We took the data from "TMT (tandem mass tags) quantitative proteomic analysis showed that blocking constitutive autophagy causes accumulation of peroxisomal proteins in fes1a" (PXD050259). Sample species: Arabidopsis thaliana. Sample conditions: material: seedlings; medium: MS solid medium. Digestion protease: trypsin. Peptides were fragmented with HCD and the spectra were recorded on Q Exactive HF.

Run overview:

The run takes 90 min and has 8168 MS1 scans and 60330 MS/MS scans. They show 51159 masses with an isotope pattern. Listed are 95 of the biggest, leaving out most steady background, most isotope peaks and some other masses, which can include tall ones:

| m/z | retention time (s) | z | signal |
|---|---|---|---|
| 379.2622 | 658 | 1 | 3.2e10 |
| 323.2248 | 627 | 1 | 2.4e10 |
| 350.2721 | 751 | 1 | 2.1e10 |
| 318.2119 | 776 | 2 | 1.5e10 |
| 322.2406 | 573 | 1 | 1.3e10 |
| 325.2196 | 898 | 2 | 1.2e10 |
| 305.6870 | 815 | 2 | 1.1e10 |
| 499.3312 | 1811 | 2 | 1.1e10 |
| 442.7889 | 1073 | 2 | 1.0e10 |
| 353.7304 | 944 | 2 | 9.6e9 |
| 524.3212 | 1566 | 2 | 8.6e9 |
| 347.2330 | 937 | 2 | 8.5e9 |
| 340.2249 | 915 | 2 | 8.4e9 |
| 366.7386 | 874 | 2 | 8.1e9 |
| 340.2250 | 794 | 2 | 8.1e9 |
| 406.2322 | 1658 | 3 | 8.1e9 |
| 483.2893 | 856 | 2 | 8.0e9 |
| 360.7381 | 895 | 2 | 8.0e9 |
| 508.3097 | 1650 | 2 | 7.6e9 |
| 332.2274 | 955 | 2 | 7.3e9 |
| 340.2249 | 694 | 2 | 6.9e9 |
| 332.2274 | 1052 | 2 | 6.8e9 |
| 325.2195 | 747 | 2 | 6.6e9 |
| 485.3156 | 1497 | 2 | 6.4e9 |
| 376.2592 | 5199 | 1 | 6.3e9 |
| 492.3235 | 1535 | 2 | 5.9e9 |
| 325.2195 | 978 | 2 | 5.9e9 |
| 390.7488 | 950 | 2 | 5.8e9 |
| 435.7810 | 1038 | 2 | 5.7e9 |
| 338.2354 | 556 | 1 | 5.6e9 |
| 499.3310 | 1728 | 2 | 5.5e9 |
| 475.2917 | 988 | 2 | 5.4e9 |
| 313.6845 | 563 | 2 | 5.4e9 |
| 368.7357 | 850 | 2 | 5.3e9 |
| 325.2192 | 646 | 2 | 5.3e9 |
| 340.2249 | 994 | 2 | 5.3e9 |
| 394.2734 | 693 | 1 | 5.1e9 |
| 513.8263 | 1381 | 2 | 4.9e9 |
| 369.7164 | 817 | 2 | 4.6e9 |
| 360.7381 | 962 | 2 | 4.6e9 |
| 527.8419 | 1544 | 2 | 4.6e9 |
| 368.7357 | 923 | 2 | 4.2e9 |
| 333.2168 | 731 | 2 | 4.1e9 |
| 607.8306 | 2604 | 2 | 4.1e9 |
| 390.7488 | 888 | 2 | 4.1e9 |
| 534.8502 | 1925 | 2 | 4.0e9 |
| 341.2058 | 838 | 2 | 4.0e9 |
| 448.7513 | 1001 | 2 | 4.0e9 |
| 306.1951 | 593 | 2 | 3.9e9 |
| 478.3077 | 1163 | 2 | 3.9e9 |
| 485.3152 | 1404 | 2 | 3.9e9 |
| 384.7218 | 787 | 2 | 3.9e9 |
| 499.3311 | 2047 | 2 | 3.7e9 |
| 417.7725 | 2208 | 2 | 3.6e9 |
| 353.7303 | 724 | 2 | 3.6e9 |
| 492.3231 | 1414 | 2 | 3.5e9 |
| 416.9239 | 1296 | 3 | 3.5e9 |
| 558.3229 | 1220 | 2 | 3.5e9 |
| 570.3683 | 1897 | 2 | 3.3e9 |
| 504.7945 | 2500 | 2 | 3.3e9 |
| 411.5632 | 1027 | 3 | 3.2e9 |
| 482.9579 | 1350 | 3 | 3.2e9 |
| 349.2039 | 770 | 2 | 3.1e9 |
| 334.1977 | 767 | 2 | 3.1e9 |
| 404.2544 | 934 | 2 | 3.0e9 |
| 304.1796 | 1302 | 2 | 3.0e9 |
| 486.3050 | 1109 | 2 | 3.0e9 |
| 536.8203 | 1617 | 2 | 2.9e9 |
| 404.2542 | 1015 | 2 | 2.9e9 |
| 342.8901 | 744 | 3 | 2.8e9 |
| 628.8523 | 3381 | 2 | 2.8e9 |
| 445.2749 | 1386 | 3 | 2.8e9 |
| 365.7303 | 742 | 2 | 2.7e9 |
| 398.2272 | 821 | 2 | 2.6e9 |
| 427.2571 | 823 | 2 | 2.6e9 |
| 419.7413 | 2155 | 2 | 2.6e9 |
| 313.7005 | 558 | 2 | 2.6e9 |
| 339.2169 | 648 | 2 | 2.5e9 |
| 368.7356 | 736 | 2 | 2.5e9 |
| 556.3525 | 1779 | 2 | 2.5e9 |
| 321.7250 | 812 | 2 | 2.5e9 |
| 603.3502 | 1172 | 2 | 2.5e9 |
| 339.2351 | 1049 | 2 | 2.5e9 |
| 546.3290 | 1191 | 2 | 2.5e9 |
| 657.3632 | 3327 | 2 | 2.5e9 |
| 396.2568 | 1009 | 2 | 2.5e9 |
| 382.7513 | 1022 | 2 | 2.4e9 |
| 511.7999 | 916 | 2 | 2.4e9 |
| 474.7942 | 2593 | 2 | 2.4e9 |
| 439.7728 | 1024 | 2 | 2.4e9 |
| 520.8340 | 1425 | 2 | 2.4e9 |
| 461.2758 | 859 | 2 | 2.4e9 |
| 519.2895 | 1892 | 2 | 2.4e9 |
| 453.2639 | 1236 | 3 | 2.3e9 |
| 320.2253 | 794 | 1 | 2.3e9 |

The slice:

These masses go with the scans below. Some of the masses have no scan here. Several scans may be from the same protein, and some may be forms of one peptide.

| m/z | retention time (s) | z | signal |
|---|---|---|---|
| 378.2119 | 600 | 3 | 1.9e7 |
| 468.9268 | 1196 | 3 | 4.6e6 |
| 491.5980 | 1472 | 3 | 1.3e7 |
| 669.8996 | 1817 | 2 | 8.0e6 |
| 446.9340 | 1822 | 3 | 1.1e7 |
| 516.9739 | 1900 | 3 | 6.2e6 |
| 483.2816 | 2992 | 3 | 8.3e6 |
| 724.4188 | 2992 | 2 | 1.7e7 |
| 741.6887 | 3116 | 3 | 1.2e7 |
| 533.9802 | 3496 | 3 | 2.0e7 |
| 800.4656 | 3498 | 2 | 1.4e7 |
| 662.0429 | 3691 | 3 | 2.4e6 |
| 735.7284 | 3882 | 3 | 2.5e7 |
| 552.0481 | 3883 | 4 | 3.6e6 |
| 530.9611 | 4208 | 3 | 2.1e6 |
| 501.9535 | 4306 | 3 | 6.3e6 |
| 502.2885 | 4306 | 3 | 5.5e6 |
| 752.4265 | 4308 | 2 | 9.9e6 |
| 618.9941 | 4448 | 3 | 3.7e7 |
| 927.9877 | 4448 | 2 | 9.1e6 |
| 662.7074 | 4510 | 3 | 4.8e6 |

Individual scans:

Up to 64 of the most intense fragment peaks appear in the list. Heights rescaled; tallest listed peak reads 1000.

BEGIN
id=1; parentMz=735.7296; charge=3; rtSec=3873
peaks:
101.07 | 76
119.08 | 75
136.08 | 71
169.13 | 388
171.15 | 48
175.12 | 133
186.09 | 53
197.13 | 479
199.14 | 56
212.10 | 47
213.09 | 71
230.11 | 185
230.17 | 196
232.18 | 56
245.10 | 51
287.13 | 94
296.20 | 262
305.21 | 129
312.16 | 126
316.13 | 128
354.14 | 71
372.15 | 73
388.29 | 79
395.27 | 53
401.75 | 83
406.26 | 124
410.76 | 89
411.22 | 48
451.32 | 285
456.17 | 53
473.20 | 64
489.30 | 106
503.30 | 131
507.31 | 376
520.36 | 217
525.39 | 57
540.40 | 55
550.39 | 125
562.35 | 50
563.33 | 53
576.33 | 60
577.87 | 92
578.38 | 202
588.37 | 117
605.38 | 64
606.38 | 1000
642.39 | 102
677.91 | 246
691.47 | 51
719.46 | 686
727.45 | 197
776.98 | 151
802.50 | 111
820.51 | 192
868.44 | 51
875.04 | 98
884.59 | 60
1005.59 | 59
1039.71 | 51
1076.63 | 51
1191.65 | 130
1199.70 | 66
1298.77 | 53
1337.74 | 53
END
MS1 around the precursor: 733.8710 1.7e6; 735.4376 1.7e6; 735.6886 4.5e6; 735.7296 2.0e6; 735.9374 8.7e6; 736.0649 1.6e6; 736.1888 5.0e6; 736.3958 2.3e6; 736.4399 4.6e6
Peak labels:
- 175.12: y1 +R
- 563.33: y6++
- 1337.74: y8 +PD
- 576.33: b3 +(tmtpro)-DGV
- 868.44: b5 +YE
- 287.13: y2-NH3
- 136.08: imm(Y)
- 305.21: whole tag
Best candidate: (tmtpro)-DGVYEPDFEK(tmtpro)LER, probability 90%
From: Chlorophyll a-b binding protein, chloroplastic (AN1_LOCUS1714, A0A654EA44)

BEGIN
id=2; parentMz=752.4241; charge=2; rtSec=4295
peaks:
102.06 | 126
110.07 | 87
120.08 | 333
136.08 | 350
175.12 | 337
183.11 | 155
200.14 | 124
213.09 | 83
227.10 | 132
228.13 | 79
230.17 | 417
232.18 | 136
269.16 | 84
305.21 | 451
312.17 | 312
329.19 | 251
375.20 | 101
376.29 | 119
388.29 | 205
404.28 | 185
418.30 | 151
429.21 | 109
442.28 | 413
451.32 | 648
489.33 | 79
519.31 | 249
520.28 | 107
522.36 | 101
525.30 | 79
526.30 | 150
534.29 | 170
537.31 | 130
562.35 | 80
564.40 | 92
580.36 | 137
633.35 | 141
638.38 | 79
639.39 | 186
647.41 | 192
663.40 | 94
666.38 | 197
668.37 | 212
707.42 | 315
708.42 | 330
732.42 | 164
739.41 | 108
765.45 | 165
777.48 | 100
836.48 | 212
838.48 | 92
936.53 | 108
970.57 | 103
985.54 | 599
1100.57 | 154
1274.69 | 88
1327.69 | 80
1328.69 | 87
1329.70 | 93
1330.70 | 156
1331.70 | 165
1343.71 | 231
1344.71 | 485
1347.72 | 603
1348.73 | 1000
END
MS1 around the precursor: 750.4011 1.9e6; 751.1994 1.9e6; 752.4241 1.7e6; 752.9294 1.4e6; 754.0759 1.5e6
Peak labels:
- 175.12: y1 +R
- 329.19: y3 +PG
- 442.28: y4 +L
- 668.37: y6 +PE
- 739.41: y7 +A
- 838.48: y8 +V
- 985.54: y9 +F
- 1100.57: y10 +D
- 404.28: b1 +(tmtpro)-V
- 519.31: b2 +D
- 666.38: b3 +F
- 765.45: b4 +V
- 836.48: b5 +A
- 312.17: y3-NH3
- 376.29: a1
- 638.38: a3
- 102.06: imm(E)
- 120.08: imm(F)
- 305.21: whole tag
Best candidate: (tmtpro)-VDFVAPELPGR, probability 90%
From: Protein NBR1 homolog (NBR1, Q9SB64)

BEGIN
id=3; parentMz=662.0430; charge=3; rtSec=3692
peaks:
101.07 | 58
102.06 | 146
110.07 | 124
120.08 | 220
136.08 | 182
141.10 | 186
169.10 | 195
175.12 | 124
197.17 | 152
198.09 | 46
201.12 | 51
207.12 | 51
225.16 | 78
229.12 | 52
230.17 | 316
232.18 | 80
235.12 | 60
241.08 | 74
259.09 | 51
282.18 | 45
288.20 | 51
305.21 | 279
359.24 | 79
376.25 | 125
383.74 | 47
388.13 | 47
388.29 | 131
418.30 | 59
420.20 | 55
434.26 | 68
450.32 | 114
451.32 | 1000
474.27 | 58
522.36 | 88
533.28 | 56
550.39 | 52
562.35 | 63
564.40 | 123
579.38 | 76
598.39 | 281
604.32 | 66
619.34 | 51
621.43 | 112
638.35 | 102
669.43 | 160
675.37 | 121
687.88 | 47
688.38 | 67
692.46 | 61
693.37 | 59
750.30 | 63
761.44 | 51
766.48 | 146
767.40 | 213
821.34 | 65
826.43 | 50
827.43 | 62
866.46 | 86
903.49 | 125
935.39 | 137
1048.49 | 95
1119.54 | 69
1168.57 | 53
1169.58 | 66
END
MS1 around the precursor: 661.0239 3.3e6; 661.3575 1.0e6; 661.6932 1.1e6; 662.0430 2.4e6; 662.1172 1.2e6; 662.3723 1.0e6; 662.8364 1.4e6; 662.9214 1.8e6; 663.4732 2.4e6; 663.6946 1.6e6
Peak labels:
- 451.32: y1 +K(tmtpro)
- 564.40: y2 +L
- 621.43: y3 +G
- 692.46: y4 +A
- 376.25: b1 +(tmtpro)-A
- 675.37: b4 +NGQ
- 903.49: b6 +LD
- 101.07: imm(Q)
- 102.06: imm(E)
- 305.21: whole tag
Best candidate: (tmtpro)-ANGQLDLEM(ox)AGLK(tmtpro), probability 99%
From: Protein NBR1 homolog (NBR1, Q9SB64)

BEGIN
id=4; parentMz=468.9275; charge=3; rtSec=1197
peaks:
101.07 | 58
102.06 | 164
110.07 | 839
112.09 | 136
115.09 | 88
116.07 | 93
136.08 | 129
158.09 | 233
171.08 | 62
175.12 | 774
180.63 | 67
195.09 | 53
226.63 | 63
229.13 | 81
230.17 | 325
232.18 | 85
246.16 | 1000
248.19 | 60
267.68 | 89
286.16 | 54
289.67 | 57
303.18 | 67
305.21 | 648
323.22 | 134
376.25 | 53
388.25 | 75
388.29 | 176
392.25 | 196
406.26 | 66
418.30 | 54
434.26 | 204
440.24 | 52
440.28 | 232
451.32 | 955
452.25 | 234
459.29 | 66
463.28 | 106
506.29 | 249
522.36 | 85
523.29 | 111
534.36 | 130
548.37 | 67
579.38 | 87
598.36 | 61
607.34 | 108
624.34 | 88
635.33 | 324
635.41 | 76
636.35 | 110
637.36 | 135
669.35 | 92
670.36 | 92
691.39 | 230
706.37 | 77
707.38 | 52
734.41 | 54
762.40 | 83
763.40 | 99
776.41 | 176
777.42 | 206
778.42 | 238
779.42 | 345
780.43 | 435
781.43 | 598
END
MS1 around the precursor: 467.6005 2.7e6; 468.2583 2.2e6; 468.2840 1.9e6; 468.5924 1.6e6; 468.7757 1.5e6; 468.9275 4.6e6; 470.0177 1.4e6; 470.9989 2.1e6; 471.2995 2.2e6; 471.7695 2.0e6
Peak labels:
- 451.32: y1 +K(tmtpro)
- 522.36: y2 +A
- 579.38: y3 +G
- 452.25: b1 +(tmtpro)-M(ox)
- 523.29: b2 +A
- 624.34: b3 +T
- 459.29: b2-CH4SO
- 762.40: b5-CH4SO
- 305.21: whole tag
Best candidate: (tmtpro)-M(ox)ATSDGAK(tmtpro), probability 80%
From: Protein NBR1 homolog (NBR1, Q9SB64), if the peptide is right

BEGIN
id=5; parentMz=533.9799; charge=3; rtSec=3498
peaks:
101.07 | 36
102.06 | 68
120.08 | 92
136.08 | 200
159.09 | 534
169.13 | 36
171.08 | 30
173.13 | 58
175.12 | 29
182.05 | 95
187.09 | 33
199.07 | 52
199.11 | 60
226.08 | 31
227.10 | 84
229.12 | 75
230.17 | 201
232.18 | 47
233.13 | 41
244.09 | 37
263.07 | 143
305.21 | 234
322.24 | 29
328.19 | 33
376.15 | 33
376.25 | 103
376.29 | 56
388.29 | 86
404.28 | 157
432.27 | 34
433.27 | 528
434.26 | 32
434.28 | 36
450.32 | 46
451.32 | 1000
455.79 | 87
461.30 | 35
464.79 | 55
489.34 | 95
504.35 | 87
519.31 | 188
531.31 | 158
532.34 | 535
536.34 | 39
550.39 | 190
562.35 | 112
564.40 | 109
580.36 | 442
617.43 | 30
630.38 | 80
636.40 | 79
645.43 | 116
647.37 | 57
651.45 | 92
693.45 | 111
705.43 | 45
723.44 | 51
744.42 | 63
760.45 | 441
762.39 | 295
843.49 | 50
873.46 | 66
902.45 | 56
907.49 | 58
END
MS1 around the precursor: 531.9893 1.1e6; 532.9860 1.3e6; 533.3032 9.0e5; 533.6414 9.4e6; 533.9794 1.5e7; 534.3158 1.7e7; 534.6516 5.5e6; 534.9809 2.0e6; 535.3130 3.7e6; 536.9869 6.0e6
Peak labels:
- 451.32: y1 +K(tmtpro)
- 580.36: y2 +E
- 693.45: y3 +I
- 433.27: b1 +(tmtpro)-Q
- 532.34: b2 +V
- 645.43: b3 +L
- 760.45: b4 +D
- 907.49: b5 +M(ox)
- 562.35: y2-H2O
- 843.49: b5-CH4SO
- 504.35: a2
- 617.43: a3
- 229.12: internal-LD
- 263.07: internal-DM(ox)
- 328.19: internal-VLD
- 376.15: internal-LDM(ox)
- 101.07: imm(Q)
- 102.06: imm(E)
- 305.21: whole tag
Best candidate: (tmtpro)-QVLDM(ox)IEK(tmtpro), probability 99%
From: Phosphoribosylformylglycinamidine cyclo-ligase, chloroplastic (PUR5, Q05728)

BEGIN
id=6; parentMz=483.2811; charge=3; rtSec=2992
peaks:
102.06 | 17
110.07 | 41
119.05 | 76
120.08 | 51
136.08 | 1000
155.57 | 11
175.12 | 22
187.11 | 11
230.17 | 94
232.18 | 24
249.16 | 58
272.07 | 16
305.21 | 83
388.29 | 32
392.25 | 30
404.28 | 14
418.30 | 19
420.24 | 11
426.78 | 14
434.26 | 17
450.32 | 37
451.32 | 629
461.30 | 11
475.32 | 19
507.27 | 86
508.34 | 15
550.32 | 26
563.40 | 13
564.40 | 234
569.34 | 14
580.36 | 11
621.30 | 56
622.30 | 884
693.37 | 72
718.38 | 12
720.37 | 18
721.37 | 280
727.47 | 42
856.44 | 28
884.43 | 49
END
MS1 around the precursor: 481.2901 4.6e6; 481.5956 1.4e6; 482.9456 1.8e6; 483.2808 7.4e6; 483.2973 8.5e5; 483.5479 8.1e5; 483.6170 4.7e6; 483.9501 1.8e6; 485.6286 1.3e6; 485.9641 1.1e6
Peak labels:
- 451.32: y1 +K(tmtpro)
- 564.40: y2 +L
- 727.47: y3 +Y
- 392.25: b1 +(tmtpro)-S
- 507.27: b2 +D
- 622.30: b3 +D
- 721.37: b4 +V
- 884.43: b5 +Y
- 693.37: a4
- 856.44: a5
- 136.08: imm(Y)
- 305.21: whole tag
Best candidate: (tmtpro)-SDDVYLK(tmtpro), probability 99%
From: Large ribosomal subunit protein eL18y (RPL18B, P42791) (or a close relative)

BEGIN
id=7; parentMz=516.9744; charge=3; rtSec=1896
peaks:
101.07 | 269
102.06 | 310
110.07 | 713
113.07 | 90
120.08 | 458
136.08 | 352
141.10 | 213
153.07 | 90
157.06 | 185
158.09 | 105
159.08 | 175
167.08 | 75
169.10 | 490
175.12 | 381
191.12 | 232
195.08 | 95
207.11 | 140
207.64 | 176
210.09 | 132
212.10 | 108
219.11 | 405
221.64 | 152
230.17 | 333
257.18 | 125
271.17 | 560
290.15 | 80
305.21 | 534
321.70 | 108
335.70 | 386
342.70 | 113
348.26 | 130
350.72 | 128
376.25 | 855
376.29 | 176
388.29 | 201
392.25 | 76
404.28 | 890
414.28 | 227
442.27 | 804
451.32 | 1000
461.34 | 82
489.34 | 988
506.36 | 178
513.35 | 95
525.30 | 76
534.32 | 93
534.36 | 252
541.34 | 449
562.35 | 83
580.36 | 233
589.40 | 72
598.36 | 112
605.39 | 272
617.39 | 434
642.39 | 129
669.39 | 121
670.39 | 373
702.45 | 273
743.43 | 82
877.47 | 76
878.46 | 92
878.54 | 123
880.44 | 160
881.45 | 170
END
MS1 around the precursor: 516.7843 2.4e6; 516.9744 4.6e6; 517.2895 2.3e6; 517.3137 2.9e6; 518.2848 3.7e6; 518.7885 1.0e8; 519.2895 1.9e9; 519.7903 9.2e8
Peak labels:
- 451.32: y1 +K(tmtpro)
- 598.36: y2 +M(ox)
- 669.39: y3 +A
- 404.28: b1 +(tmtpro)-V
- 541.34: b2 +H
- 271.17: b2++
- 670.39: b3 +E
- 335.70: b3++
- 534.36: y2-CH4SO
- 605.39: y3-CH4SO
- 702.45: y4-CH4SO
- 376.29: a1
- 513.35: a2
- 642.39: a3
- 102.06: imm(E)
- 110.07: imm(H)
- 305.21: whole tag
Best candidate: (tmtpro)-VHEIPAM(ox)K(tmtpro), probability 99%
From: Large ribosomal subunit protein eL18y (RPL18B, P42791) (or a close relative)

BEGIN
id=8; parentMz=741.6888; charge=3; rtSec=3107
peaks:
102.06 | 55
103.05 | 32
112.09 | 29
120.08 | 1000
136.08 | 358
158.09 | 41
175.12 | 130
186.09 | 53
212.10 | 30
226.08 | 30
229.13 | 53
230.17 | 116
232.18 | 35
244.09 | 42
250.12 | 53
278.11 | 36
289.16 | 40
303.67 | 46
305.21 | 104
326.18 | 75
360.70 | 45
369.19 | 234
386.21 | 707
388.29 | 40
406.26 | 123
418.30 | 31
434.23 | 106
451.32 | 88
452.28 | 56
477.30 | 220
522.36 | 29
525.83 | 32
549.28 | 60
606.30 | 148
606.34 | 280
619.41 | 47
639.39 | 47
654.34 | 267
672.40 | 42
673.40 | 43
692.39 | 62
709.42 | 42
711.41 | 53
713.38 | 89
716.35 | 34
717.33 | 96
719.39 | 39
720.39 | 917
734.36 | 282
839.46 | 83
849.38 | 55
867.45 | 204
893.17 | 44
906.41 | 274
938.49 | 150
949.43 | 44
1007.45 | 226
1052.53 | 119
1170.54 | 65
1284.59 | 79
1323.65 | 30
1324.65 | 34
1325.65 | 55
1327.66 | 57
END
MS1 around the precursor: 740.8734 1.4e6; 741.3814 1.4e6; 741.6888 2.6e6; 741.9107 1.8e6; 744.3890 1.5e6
Peak labels:
- 175.12: y1 +R
- 289.16: y3 +GG
- 386.21: y4 +P
- 549.28: y5 +Y
- 606.30: y6 +G
- 734.36: y7 +Q
- 849.38: y8 +D
- 906.41: y9 +G
- 1007.45: y10 +T
- 406.26: b1 +(tmtpro)-T
- 477.30: b2 +A
- 606.34: b3 +E
- 720.39: b4 +N
- 867.45: b5 +F
- 938.49: b6 +A
- 1052.53: b7 +N
- 158.09: y1-NH3
- 369.19: y4-NH3
- 717.33: y7-NH3
- 692.39: a4
- 839.46: a5
- 186.09: internal-AN
- 212.10: internal-PGG
- 226.08: internal-EN-H2O
- 244.09: internal-EN
- 250.12: internal-NY-CO
- 278.11: internal-NY
- 102.06: imm(E)
- 112.09: imm(R-NH3)
- 120.08: imm(F)
- 136.08: imm(Y)
- 305.21: whole tag
Best candidate: (tmtpro)-TAENFANYTGDQGYPGGR as its M+1 isotope, probability 99%
From: Chlorophyll a-b binding protein, chloroplastic (AN1_LOCUS1714, A0A654EA44)

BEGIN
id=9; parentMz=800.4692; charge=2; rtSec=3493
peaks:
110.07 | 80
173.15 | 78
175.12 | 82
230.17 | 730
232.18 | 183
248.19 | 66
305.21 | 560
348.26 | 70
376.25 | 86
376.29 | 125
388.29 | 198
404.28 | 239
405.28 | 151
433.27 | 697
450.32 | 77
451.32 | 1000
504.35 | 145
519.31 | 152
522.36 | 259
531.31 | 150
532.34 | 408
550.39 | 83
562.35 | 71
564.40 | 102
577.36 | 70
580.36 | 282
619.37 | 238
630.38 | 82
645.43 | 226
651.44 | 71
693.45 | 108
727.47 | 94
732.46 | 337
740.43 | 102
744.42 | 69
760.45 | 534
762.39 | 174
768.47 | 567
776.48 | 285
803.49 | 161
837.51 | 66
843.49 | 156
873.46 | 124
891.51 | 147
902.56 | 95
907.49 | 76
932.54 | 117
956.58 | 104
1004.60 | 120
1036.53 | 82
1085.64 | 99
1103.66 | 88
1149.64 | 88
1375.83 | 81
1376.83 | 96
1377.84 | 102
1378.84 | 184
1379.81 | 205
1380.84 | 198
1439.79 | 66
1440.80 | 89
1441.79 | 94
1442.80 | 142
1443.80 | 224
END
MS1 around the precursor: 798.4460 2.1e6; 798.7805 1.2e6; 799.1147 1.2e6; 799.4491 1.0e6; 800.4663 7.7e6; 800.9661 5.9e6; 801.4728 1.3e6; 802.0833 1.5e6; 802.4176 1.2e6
The same neutral mass as scan 5, at another charge and at about the same time. Shared peaks include that scan's b1, b2, b3, b4, b5, y1, y2 and y3.
Peak labels:
- 451.32: y1 +K(tmtpro)
- 580.36: y2 +E
- 693.45: y3 +I
- 433.27: b1 +(tmtpro)-Q
- 532.34: b2 +V
- 645.43: b3 +L
- 760.45: b4 +D
- 907.49: b5 +M(ox)
- 562.35: y2-H2O
- 776.48: y4-CH4SO
- 891.51: y5-CH4SO
- 1004.60: y6-CH4SO
- 1103.66: y7-CH4SO
- 843.49: b5-CH4SO
- 956.58: b6-CH4SO
- 405.28: a1
- 504.35: a2
- 732.46: a4
- 768.47: precursor-CH4SO++
- 305.21: whole tag
Best candidate: (tmtpro)-QVLDM(ox)IEK(tmtpro), probability 99%
From: Phosphoribosylformylglycinamidine cyclo-ligase, chloroplastic (PUR5, Q05728)

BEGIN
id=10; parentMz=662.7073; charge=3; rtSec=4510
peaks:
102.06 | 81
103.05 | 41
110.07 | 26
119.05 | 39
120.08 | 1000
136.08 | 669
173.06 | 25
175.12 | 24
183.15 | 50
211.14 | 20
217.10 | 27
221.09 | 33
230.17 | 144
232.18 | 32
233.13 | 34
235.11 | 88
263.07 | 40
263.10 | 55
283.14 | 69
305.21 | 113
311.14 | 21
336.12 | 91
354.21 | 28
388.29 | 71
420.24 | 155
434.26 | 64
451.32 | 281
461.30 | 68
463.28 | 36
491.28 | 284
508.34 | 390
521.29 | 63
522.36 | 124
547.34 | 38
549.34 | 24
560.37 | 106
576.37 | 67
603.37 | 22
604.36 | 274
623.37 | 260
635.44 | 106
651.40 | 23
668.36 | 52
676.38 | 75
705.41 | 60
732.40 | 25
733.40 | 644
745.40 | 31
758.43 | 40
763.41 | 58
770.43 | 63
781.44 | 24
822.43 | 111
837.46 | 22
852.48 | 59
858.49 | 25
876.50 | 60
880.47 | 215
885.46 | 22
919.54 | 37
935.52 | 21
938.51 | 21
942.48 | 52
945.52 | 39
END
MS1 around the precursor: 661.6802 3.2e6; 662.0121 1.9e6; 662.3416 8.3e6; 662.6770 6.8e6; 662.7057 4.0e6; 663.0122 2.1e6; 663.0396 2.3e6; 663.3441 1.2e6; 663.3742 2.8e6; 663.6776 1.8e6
Peak labels:
- 651.40: y3 +K(tmtpro)EA
- 837.46: y5 +GE
- 938.51: y6 +T
- 461.30: b2 +(tmtpro)-GV
- 560.37: b3 +V
- 822.43: b5 +M(ox)D
- 935.52: b6 +L
- 758.43: b5-CH4SO
- 102.06: imm(E)
- 305.21: whole tag
Best candidate: (tmtpro)-GVVM(ox)DLLTGEK(tmtpro)EA, probability 90%
From: Protein NBR1 homolog (NBR1, Q9SB64)
Looks chimeric with: (tmtpro)-DAIEFYGDFDGK(tmtpro), charge 3, m/z 662.34; its peaks: y1 451.32, b2 491.28, y2 508.34, b3 604.36, y3 623.37, b4 733.40, y4 770.43, b5 880.47, y5 885.46, y6 942.48

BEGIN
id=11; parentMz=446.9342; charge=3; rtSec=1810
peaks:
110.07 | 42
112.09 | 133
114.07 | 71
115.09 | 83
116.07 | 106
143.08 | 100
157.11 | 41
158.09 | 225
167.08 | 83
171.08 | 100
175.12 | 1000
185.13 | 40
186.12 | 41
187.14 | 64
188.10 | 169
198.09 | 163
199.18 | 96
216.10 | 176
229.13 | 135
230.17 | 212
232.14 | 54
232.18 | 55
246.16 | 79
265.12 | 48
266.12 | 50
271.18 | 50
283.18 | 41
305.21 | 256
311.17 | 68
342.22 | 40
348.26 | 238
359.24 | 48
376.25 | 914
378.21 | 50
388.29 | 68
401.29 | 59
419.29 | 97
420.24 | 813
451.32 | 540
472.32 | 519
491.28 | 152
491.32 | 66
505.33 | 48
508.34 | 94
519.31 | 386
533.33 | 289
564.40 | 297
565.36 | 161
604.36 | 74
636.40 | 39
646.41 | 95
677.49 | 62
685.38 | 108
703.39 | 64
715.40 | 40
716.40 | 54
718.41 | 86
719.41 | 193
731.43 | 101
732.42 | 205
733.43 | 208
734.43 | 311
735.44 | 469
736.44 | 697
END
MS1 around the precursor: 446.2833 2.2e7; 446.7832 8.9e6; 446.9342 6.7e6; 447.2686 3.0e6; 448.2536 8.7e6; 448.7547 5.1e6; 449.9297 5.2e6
Peak labels:
- 451.32: y1 +K(tmtpro)
- 508.34: y2 +G
- 565.36: y3 +G
- 636.40: y4 +A
- 420.24: b1 +(tmtpro)-D
- 519.31: b2 +V
- 703.39: b4 +PS
- 685.38: b4-H2O
- 491.32: a2
- 198.09: internal-SAG-H2O
- 216.10: internal-SAG
- 305.21: whole tag
Best candidate: (tmtpro)-DVPSAGGK(tmtpro), probability 99%
From: Protein NBR1 homolog (NBR1, Q9SB64)

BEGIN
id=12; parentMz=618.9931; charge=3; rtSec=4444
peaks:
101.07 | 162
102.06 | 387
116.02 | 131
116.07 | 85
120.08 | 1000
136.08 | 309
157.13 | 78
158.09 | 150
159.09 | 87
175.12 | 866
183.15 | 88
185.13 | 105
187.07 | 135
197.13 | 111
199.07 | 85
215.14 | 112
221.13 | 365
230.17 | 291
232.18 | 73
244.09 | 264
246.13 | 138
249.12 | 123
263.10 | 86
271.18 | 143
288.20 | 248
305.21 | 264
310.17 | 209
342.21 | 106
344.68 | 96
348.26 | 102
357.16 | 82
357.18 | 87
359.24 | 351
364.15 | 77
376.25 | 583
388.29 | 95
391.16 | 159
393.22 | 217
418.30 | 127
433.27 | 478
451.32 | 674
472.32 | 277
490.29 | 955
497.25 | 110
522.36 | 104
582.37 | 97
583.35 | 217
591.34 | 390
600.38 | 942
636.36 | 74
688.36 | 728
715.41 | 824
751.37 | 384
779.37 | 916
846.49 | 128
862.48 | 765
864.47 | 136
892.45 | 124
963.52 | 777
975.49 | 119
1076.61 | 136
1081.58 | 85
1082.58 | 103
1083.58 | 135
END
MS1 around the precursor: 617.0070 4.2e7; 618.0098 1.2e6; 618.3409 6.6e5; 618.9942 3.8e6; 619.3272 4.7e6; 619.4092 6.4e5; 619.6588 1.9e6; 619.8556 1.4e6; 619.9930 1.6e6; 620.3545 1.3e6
Peak labels:
- 175.12: y1 +R
- 288.20: y2 +L
- 359.24: y3 +A
- 472.32: y4 +L
- 600.38: y5 +Q
- 715.41: y6 +D
- 862.48: y7 +F
- 963.52: y8 +T
- 1076.61: y9 +L
- 376.25: b1 +(tmtpro)-A
- 433.27: b2 +G
- 490.29: b3 +G
- 779.37: b5 +EC(cam)
- 892.45: b6 +L
- 158.09: y1-NH3
- 271.18: y2-NH3
- 342.21: y3-NH3
- 583.35: y5-NH3
- 975.49: b7-H2O
- 348.26: a1
- 751.37: a5
- 157.13: internal-LA-CO
- 185.13: internal-LA
- 187.07: internal-GE
- 197.13: internal-LT-H2O
- 215.14: internal-LT
- 221.13: internal-TF-CO
- 244.09: internal-DQ
- 249.12: internal-TF
- 263.10: internal-FD
- 357.18: internal-DQL
- 364.15: internal-TFD
- 391.16: internal-FDQ
- 101.07: imm(Q)
- 102.06: imm(E)
- 120.08: imm(F)
- 305.21: whole tag
Best candidate: (tmtpro)-AGGEC(cam)LTFDQLALR, probability 99%
From: Large ribosomal subunit protein eL18y (RPL18B, P42791) (or a close relative)

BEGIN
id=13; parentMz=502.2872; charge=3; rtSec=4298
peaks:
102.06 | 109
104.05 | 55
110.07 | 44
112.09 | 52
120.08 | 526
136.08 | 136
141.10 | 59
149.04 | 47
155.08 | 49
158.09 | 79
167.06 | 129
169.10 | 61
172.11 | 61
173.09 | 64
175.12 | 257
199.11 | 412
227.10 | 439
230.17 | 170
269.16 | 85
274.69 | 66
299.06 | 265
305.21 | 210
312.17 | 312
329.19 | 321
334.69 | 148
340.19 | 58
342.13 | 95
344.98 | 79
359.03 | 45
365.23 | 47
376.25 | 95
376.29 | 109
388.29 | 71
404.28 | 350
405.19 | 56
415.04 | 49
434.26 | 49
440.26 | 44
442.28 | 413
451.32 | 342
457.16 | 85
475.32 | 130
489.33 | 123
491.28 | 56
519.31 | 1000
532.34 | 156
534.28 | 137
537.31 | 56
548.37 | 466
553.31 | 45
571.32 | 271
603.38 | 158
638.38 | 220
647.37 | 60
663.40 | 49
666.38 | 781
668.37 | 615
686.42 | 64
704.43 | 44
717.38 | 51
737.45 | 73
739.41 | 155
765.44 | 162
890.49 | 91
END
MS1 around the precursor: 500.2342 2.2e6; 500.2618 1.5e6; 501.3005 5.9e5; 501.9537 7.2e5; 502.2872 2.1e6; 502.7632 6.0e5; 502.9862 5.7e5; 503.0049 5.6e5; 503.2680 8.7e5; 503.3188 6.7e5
Peak labels:
- 175.12: y1 +R
- 329.19: y3 +PG
- 442.28: y4 +L
- 571.32: y5 +E
- 668.37: y6 +P
- 334.69: y6++
- 739.41: y7 +A
- 404.28: b1 +(tmtpro)-V
- 519.31: b2 +D
- 666.38: b3 +F
- 765.44: b4 +V
- 158.09: y1-NH3
- 312.17: y3-NH3
- 553.31: y5-H2O
- 376.29: a1
- 638.38: a3
- 737.45: a4
- 141.10: internal-AP-CO
- 155.08: internal-PG
- 169.10: internal-AP
- 199.11: internal-PE-CO
- 227.10: internal-PE
- 340.19: internal-PEL
- 102.06: imm(E)
- 112.09: imm(R-NH3)
- 120.08: imm(F)
- 305.21: whole tag
Best candidate: (tmtpro)-VDFVAPELPGR as its M+1 isotope, probability 99%
From: Protein NBR1 homolog (NBR1, Q9SB64)

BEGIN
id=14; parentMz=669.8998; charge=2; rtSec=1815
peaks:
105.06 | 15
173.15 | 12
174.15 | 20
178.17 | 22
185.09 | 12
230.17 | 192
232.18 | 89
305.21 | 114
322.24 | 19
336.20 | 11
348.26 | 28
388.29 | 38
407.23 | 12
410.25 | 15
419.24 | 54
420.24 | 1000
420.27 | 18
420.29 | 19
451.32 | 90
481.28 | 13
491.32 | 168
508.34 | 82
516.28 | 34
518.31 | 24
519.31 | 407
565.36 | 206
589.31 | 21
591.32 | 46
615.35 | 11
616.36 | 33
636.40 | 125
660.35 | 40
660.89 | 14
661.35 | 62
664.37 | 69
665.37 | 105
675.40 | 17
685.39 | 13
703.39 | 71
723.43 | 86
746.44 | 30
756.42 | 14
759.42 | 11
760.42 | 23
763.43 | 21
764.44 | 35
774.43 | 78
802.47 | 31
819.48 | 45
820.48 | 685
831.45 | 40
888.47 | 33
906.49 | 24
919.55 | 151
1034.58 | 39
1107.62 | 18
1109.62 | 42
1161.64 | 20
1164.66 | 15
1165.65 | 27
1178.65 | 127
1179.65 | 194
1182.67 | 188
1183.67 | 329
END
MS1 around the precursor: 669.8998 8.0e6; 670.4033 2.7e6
The same neutral mass as scan 11, in a different charge state and at about the same time. The peaks in common include scan 11's b1, b2, b4, y1, y2, y3 and y4.
Peak labels:
- 451.32: y1 +K(tmtpro)
- 508.34: y2 +G
- 565.36: y3 +G
- 636.40: y4 +A
- 723.43: y5 +S
- 820.48: y6 +P
- 919.55: y7 +V
- 420.24: b1 +(tmtpro)-D
- 519.31: b2 +V
- 616.36: b3 +P
- 703.39: b4 +S
- 774.43: b5 +A
- 831.45: b6 +G
- 888.47: b7 +G
- 802.47: y6-H2O
- 685.39: b4-H2O
- 756.42: b5-H2O
- 491.32: a2
- 675.40: a4
- 746.44: a5
- 660.89: precursor-H2O++
- 185.09: internal-PS
- 305.21: whole tag
Best candidate: (tmtpro)-DVPSAGGK(tmtpro), probability 99%
From: Protein NBR1 homolog (NBR1, Q9SB64)

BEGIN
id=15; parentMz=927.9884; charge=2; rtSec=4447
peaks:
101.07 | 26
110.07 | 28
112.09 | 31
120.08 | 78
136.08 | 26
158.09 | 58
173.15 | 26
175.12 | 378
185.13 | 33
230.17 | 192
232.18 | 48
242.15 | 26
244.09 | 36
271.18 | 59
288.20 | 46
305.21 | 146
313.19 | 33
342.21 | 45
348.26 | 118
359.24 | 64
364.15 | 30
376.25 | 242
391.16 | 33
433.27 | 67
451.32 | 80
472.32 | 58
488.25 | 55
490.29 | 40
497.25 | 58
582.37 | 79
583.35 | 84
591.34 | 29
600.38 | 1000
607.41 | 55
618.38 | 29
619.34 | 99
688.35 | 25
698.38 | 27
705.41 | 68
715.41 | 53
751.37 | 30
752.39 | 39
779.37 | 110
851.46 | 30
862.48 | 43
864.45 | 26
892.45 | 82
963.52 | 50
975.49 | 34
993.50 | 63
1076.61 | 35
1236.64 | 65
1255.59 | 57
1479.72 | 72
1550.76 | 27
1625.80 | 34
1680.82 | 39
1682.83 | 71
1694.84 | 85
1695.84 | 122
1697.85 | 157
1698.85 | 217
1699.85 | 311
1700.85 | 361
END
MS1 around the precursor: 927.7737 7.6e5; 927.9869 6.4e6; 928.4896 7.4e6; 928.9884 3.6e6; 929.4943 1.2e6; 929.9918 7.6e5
Same neutral mass as scan 12, at another charge and at about the same time. Recurring here: that scan's y2, y3, y4, y5, y6, y7, y8 and y9.
Peak labels:
- 175.12: y1 +R
- 288.20: y2 +L
- 359.24: y3 +A
- 472.32: y4 +L
- 600.38: y5 +Q
- 715.41: y6 +D
- 862.48: y7 +F
- 963.52: y8 +T
- 1076.61: y9 +L
- 1236.64: y10 +C(cam)
- 1479.72: y13 +GGE
- 376.25: b1 +(tmtpro)-A
- 433.27: b2 +G
- 490.29: b3 +G
- 619.34: b4 +E
- 779.37: b5 +C(cam)
- 892.45: b6 +L
- 993.50: b7 +T
- 1255.59: b9 +FD
- 158.09: y1-NH3
- 271.18: y2-NH3
- 342.21: y3-NH3
- 583.35: y5-NH3
- 698.38: y6-NH3
- 975.49: b7-H2O
- 348.26: a1
- 591.34: a4
- 751.37: a5
- 864.45: a6
- 185.13: internal-LA
- 242.15: internal-QL
- 244.09: internal-DQ
- 313.19: internal-QLA
- 364.15: internal-TFD
- 391.16: internal-FDQ
- 101.07: imm(Q)
- 112.09: imm(R-NH3)
- 120.08: imm(F)
- 305.21: whole tag
Best candidate: (tmtpro)-AGGEC(cam)LTFDQLALR, probability 99%
From: Large ribosomal subunit protein eL18y (RPL18B, P42791) (or a close relative)

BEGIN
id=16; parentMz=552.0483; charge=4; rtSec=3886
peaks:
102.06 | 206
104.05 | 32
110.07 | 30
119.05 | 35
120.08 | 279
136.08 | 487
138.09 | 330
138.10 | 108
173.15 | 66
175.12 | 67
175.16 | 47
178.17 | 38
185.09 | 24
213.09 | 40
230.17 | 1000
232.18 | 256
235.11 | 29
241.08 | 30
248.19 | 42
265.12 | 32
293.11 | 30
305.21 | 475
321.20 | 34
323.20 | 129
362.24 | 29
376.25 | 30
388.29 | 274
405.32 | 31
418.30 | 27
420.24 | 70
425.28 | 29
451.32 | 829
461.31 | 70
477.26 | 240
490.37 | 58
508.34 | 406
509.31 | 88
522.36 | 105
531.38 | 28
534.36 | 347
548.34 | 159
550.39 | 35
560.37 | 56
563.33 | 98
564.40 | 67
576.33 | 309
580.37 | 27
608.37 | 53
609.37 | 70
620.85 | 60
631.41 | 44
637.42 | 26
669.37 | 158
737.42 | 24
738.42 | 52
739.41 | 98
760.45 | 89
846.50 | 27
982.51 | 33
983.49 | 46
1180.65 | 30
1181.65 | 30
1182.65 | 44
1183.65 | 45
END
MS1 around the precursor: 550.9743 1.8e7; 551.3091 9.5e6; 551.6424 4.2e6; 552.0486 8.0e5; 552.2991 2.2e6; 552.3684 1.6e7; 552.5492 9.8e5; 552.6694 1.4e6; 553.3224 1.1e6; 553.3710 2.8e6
The same neutral mass as scan 1, at another charge and at about the same time. The peaks in common include that scan's b3, y1 and y6++.
Peak labels:
- 175.12: y1 +R
- 425.28: y4++ +K(tmtpro)LE
- 563.33: y6++ +FE
- 620.85: y7++ +D
- 669.37: y8++ +P
- 420.24: b1 +(tmtpro)-D
- 477.26: b2 +G
- 576.33: b3 +V
- 548.34: a3
- 102.06: imm(E)
- 120.08: imm(F)
- 136.08: imm(Y)
- 305.21: whole tag
Best candidate: (tmtpro)-DGVYEPDFEK(tmtpro)LER, probability 99%
From: Chlorophyll a-b binding protein, chloroplastic (AN1_LOCUS1714, A0A654EA44)

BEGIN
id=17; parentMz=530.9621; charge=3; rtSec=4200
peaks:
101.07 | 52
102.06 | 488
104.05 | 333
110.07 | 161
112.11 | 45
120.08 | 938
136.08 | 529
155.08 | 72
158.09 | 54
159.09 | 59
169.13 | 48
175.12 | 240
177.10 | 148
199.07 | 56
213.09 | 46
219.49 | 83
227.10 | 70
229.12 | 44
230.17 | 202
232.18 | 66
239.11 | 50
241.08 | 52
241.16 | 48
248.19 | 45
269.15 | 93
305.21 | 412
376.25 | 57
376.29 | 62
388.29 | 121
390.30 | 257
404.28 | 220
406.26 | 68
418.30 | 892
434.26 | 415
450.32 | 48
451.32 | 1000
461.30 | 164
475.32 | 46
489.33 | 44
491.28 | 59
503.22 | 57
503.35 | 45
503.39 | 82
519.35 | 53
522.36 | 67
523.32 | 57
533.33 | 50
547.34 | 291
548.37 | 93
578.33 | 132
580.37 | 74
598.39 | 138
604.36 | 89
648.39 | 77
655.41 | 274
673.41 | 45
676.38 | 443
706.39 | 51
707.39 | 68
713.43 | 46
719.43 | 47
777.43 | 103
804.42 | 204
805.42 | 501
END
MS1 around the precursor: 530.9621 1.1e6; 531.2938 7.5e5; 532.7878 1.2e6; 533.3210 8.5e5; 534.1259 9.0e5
Peak labels:
- 451.32: y1 +K(tmtpro)
- 598.39: y2 +F
- 655.41: y3 +G
- 434.26: b1 +(tmtpro)-E
- 547.34: b2 +L
- 676.38: b3 +E
- 805.42: b4 +E
- 406.26: a1
- 519.35: a2
- 648.39: a3
- 777.43: a4
- 503.22: internal-LEEM
- 102.06: imm(E)
- 104.05: imm(M)
- 120.08: imm(F)
- 305.21: whole tag
Best candidate: (tmtpro)-ELEEMGFK(tmtpro), probability 99%
From: Protein NBR1 homolog (NBR1, Q9SB64)

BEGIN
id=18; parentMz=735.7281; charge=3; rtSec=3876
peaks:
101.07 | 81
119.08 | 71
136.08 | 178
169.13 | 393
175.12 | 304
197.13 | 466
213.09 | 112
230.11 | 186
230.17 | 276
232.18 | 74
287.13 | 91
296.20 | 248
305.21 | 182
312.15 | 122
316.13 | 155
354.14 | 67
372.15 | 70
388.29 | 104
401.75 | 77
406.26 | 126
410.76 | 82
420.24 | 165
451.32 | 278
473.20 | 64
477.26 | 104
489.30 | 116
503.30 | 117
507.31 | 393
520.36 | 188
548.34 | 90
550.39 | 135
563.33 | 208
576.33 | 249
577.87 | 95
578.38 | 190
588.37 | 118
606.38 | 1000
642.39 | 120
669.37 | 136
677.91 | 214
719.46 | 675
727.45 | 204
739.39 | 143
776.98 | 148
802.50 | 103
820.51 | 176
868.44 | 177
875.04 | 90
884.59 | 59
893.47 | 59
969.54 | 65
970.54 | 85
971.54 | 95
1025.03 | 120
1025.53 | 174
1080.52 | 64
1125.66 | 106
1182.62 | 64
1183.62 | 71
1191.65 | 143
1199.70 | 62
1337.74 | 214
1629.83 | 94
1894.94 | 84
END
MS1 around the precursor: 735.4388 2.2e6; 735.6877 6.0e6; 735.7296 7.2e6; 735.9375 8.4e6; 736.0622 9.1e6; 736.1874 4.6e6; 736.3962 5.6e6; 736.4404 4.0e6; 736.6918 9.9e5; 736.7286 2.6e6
Same neutral mass as scan 16, at another charge and at about the same time. The peaks in common include scan 16's b1, b2, b3, y1, y6++ and y8++.
Peak labels:
- 175.12: y1 +R
- 1125.66: y6
- 563.33: y6++
- 1337.74: y8 +PD
- 669.37: y8++
- 1629.83: y10 +YE
- 893.47: y12++ +GV
- 420.24: b1 +(tmtpro)-D
- 477.26: b2 +G
- 576.33: b3 +V
- 739.39: b4 +Y
- 868.44: b5 +E
- 1080.52: b7 +PD
- 287.13: y2-NH3
- 548.34: a3
- 136.08: imm(Y)
- 305.21: whole tag
Best candidate: (tmtpro)-DGVYEPDFEK(tmtpro)LER, probability 99%
From: Chlorophyll a-b binding protein, chloroplastic (AN1_LOCUS1714, A0A654EA44)

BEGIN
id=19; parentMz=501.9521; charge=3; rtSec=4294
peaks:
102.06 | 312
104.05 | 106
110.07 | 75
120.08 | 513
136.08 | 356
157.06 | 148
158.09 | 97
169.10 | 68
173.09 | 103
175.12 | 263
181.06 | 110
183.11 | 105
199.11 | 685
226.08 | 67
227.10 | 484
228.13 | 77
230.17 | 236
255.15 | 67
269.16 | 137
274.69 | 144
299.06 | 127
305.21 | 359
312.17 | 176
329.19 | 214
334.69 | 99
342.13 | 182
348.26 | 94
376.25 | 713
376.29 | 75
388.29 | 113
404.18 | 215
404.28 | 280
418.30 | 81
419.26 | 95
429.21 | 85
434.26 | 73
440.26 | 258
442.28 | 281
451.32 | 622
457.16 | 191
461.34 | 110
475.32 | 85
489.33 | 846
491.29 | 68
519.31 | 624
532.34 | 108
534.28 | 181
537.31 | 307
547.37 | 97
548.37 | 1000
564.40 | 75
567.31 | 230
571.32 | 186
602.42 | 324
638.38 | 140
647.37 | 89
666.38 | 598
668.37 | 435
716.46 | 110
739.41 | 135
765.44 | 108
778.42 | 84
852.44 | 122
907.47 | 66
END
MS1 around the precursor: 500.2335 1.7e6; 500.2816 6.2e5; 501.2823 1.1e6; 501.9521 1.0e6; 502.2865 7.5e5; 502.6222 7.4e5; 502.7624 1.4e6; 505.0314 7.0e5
Same neutral mass as scan 2, at another charge and at about the same time. Recurring here: that scan's b2, b3, b4, y1, y3, y4, y6 and y7.
Peak labels:
- 175.12: y1 +R
- 329.19: y3 +PG
- 442.28: y4 +L
- 571.32: y5 +E
- 668.37: y6 +P
- 334.69: y6++
- 739.41: y7 +A
- 404.28: b1 +(tmtpro)-V
- 519.31: b2 +D
- 666.38: b3 +F
- 765.44: b4 +V
- 158.09: y1-NH3
- 312.17: y3-NH3
- 376.29: a1
- 638.38: a3
- 102.06: imm(E)
- 120.08: imm(F)
- 305.21: whole tag
Best candidate: (tmtpro)-VDFVAPELPGR, probability 90%
From: Protein NBR1 homolog (NBR1, Q9SB64)

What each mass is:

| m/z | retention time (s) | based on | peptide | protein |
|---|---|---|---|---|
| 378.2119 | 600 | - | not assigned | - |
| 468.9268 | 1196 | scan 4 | (tmtpro)-M(ox)ATSDGAK(tmtpro) (uncertain) | NBR1, if the peptide is right |
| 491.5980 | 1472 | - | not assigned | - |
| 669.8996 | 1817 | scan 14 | (tmtpro)-DVPSAGGK(tmtpro) | NBR1 |
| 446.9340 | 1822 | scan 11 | (tmtpro)-DVPSAGGK(tmtpro) | NBR1 |
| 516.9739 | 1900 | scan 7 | (tmtpro)-VHEIPAM(ox)K(tmtpro) | RPL18B (or a close relative) |
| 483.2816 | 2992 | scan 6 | (tmtpro)-SDDVYLK(tmtpro) | RPL18B (or a close relative) |
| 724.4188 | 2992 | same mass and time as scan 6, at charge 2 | (tmtpro)-SDDVYLK(tmtpro) | RPL18B (or a close relative) |
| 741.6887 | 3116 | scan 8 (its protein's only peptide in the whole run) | (tmtpro)-TAENFANYTGDQGYPGGR as its M+1 isotope | Chlorophyll a-b binding protein, chloroplastic (A0A654EA44) (rests on one peptide) |
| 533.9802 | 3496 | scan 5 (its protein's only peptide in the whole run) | (tmtpro)-QVLDM(ox)IEK(tmtpro) | PUR5 (rests on one peptide) |
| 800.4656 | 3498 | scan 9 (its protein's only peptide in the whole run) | (tmtpro)-QVLDM(ox)IEK(tmtpro) | PUR5 (rests on one peptide) |
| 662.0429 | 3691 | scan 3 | (tmtpro)-ANGQLDLEM(ox)AGLK(tmtpro) | NBR1 |
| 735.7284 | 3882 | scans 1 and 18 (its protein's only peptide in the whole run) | (tmtpro)-DGVYEPDFEK(tmtpro)LER | Chlorophyll a-b binding protein, chloroplastic (A0A654EA44) (rests on one peptide) |
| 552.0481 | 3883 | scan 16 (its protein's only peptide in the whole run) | (tmtpro)-DGVYEPDFEK(tmtpro)LER | Chlorophyll a-b binding protein, chloroplastic (A0A654EA44) (rests on one peptide) |
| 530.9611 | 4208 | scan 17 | (tmtpro)-ELEEMGFK(tmtpro) | NBR1 |
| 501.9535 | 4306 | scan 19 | (tmtpro)-VDFVAPELPGR | NBR1 |
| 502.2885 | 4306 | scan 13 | (tmtpro)-VDFVAPELPGR as its M+1 isotope | NBR1 |
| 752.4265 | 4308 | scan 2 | (tmtpro)-VDFVAPELPGR | NBR1 |
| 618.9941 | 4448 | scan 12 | (tmtpro)-AGGEC(cam)LTFDQLALR | RPL18B (or a close relative) |
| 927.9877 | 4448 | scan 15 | (tmtpro)-AGGEC(cam)LTFDQLALR | RPL18B (or a close relative) |
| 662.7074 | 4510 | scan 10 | (tmtpro)-GVVM(ox)DLLTGEK(tmtpro)EA | NBR1 |

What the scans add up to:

- Scans 1, 8, 16 and 18: 2 peptides of Chlorophyll a-b binding protein, chloroplastic (AN1_LOCUS1714, A0A654EA44). These scans cover residues 181-198 and 211-223 of its 258 residues.
- Scans 2, 3, 10, 11, 13, 14, 17 and 19: 5 peptides of Protein NBR1 homolog (NBR1, Q9SB64). These scans cover residues 27-39, 193-200, 451-461, 625-632 and 692-704 of its 704 residues. Scan 4 may belong here too.
- Scans 6, 7, 12 and 15: 3 peptides of Large ribosomal subunit protein eL18y (RPL18B, P42791). These scans cover residues 21-27, 91-98 and 115-128 of its 187 residues. Each could also come from a close relative.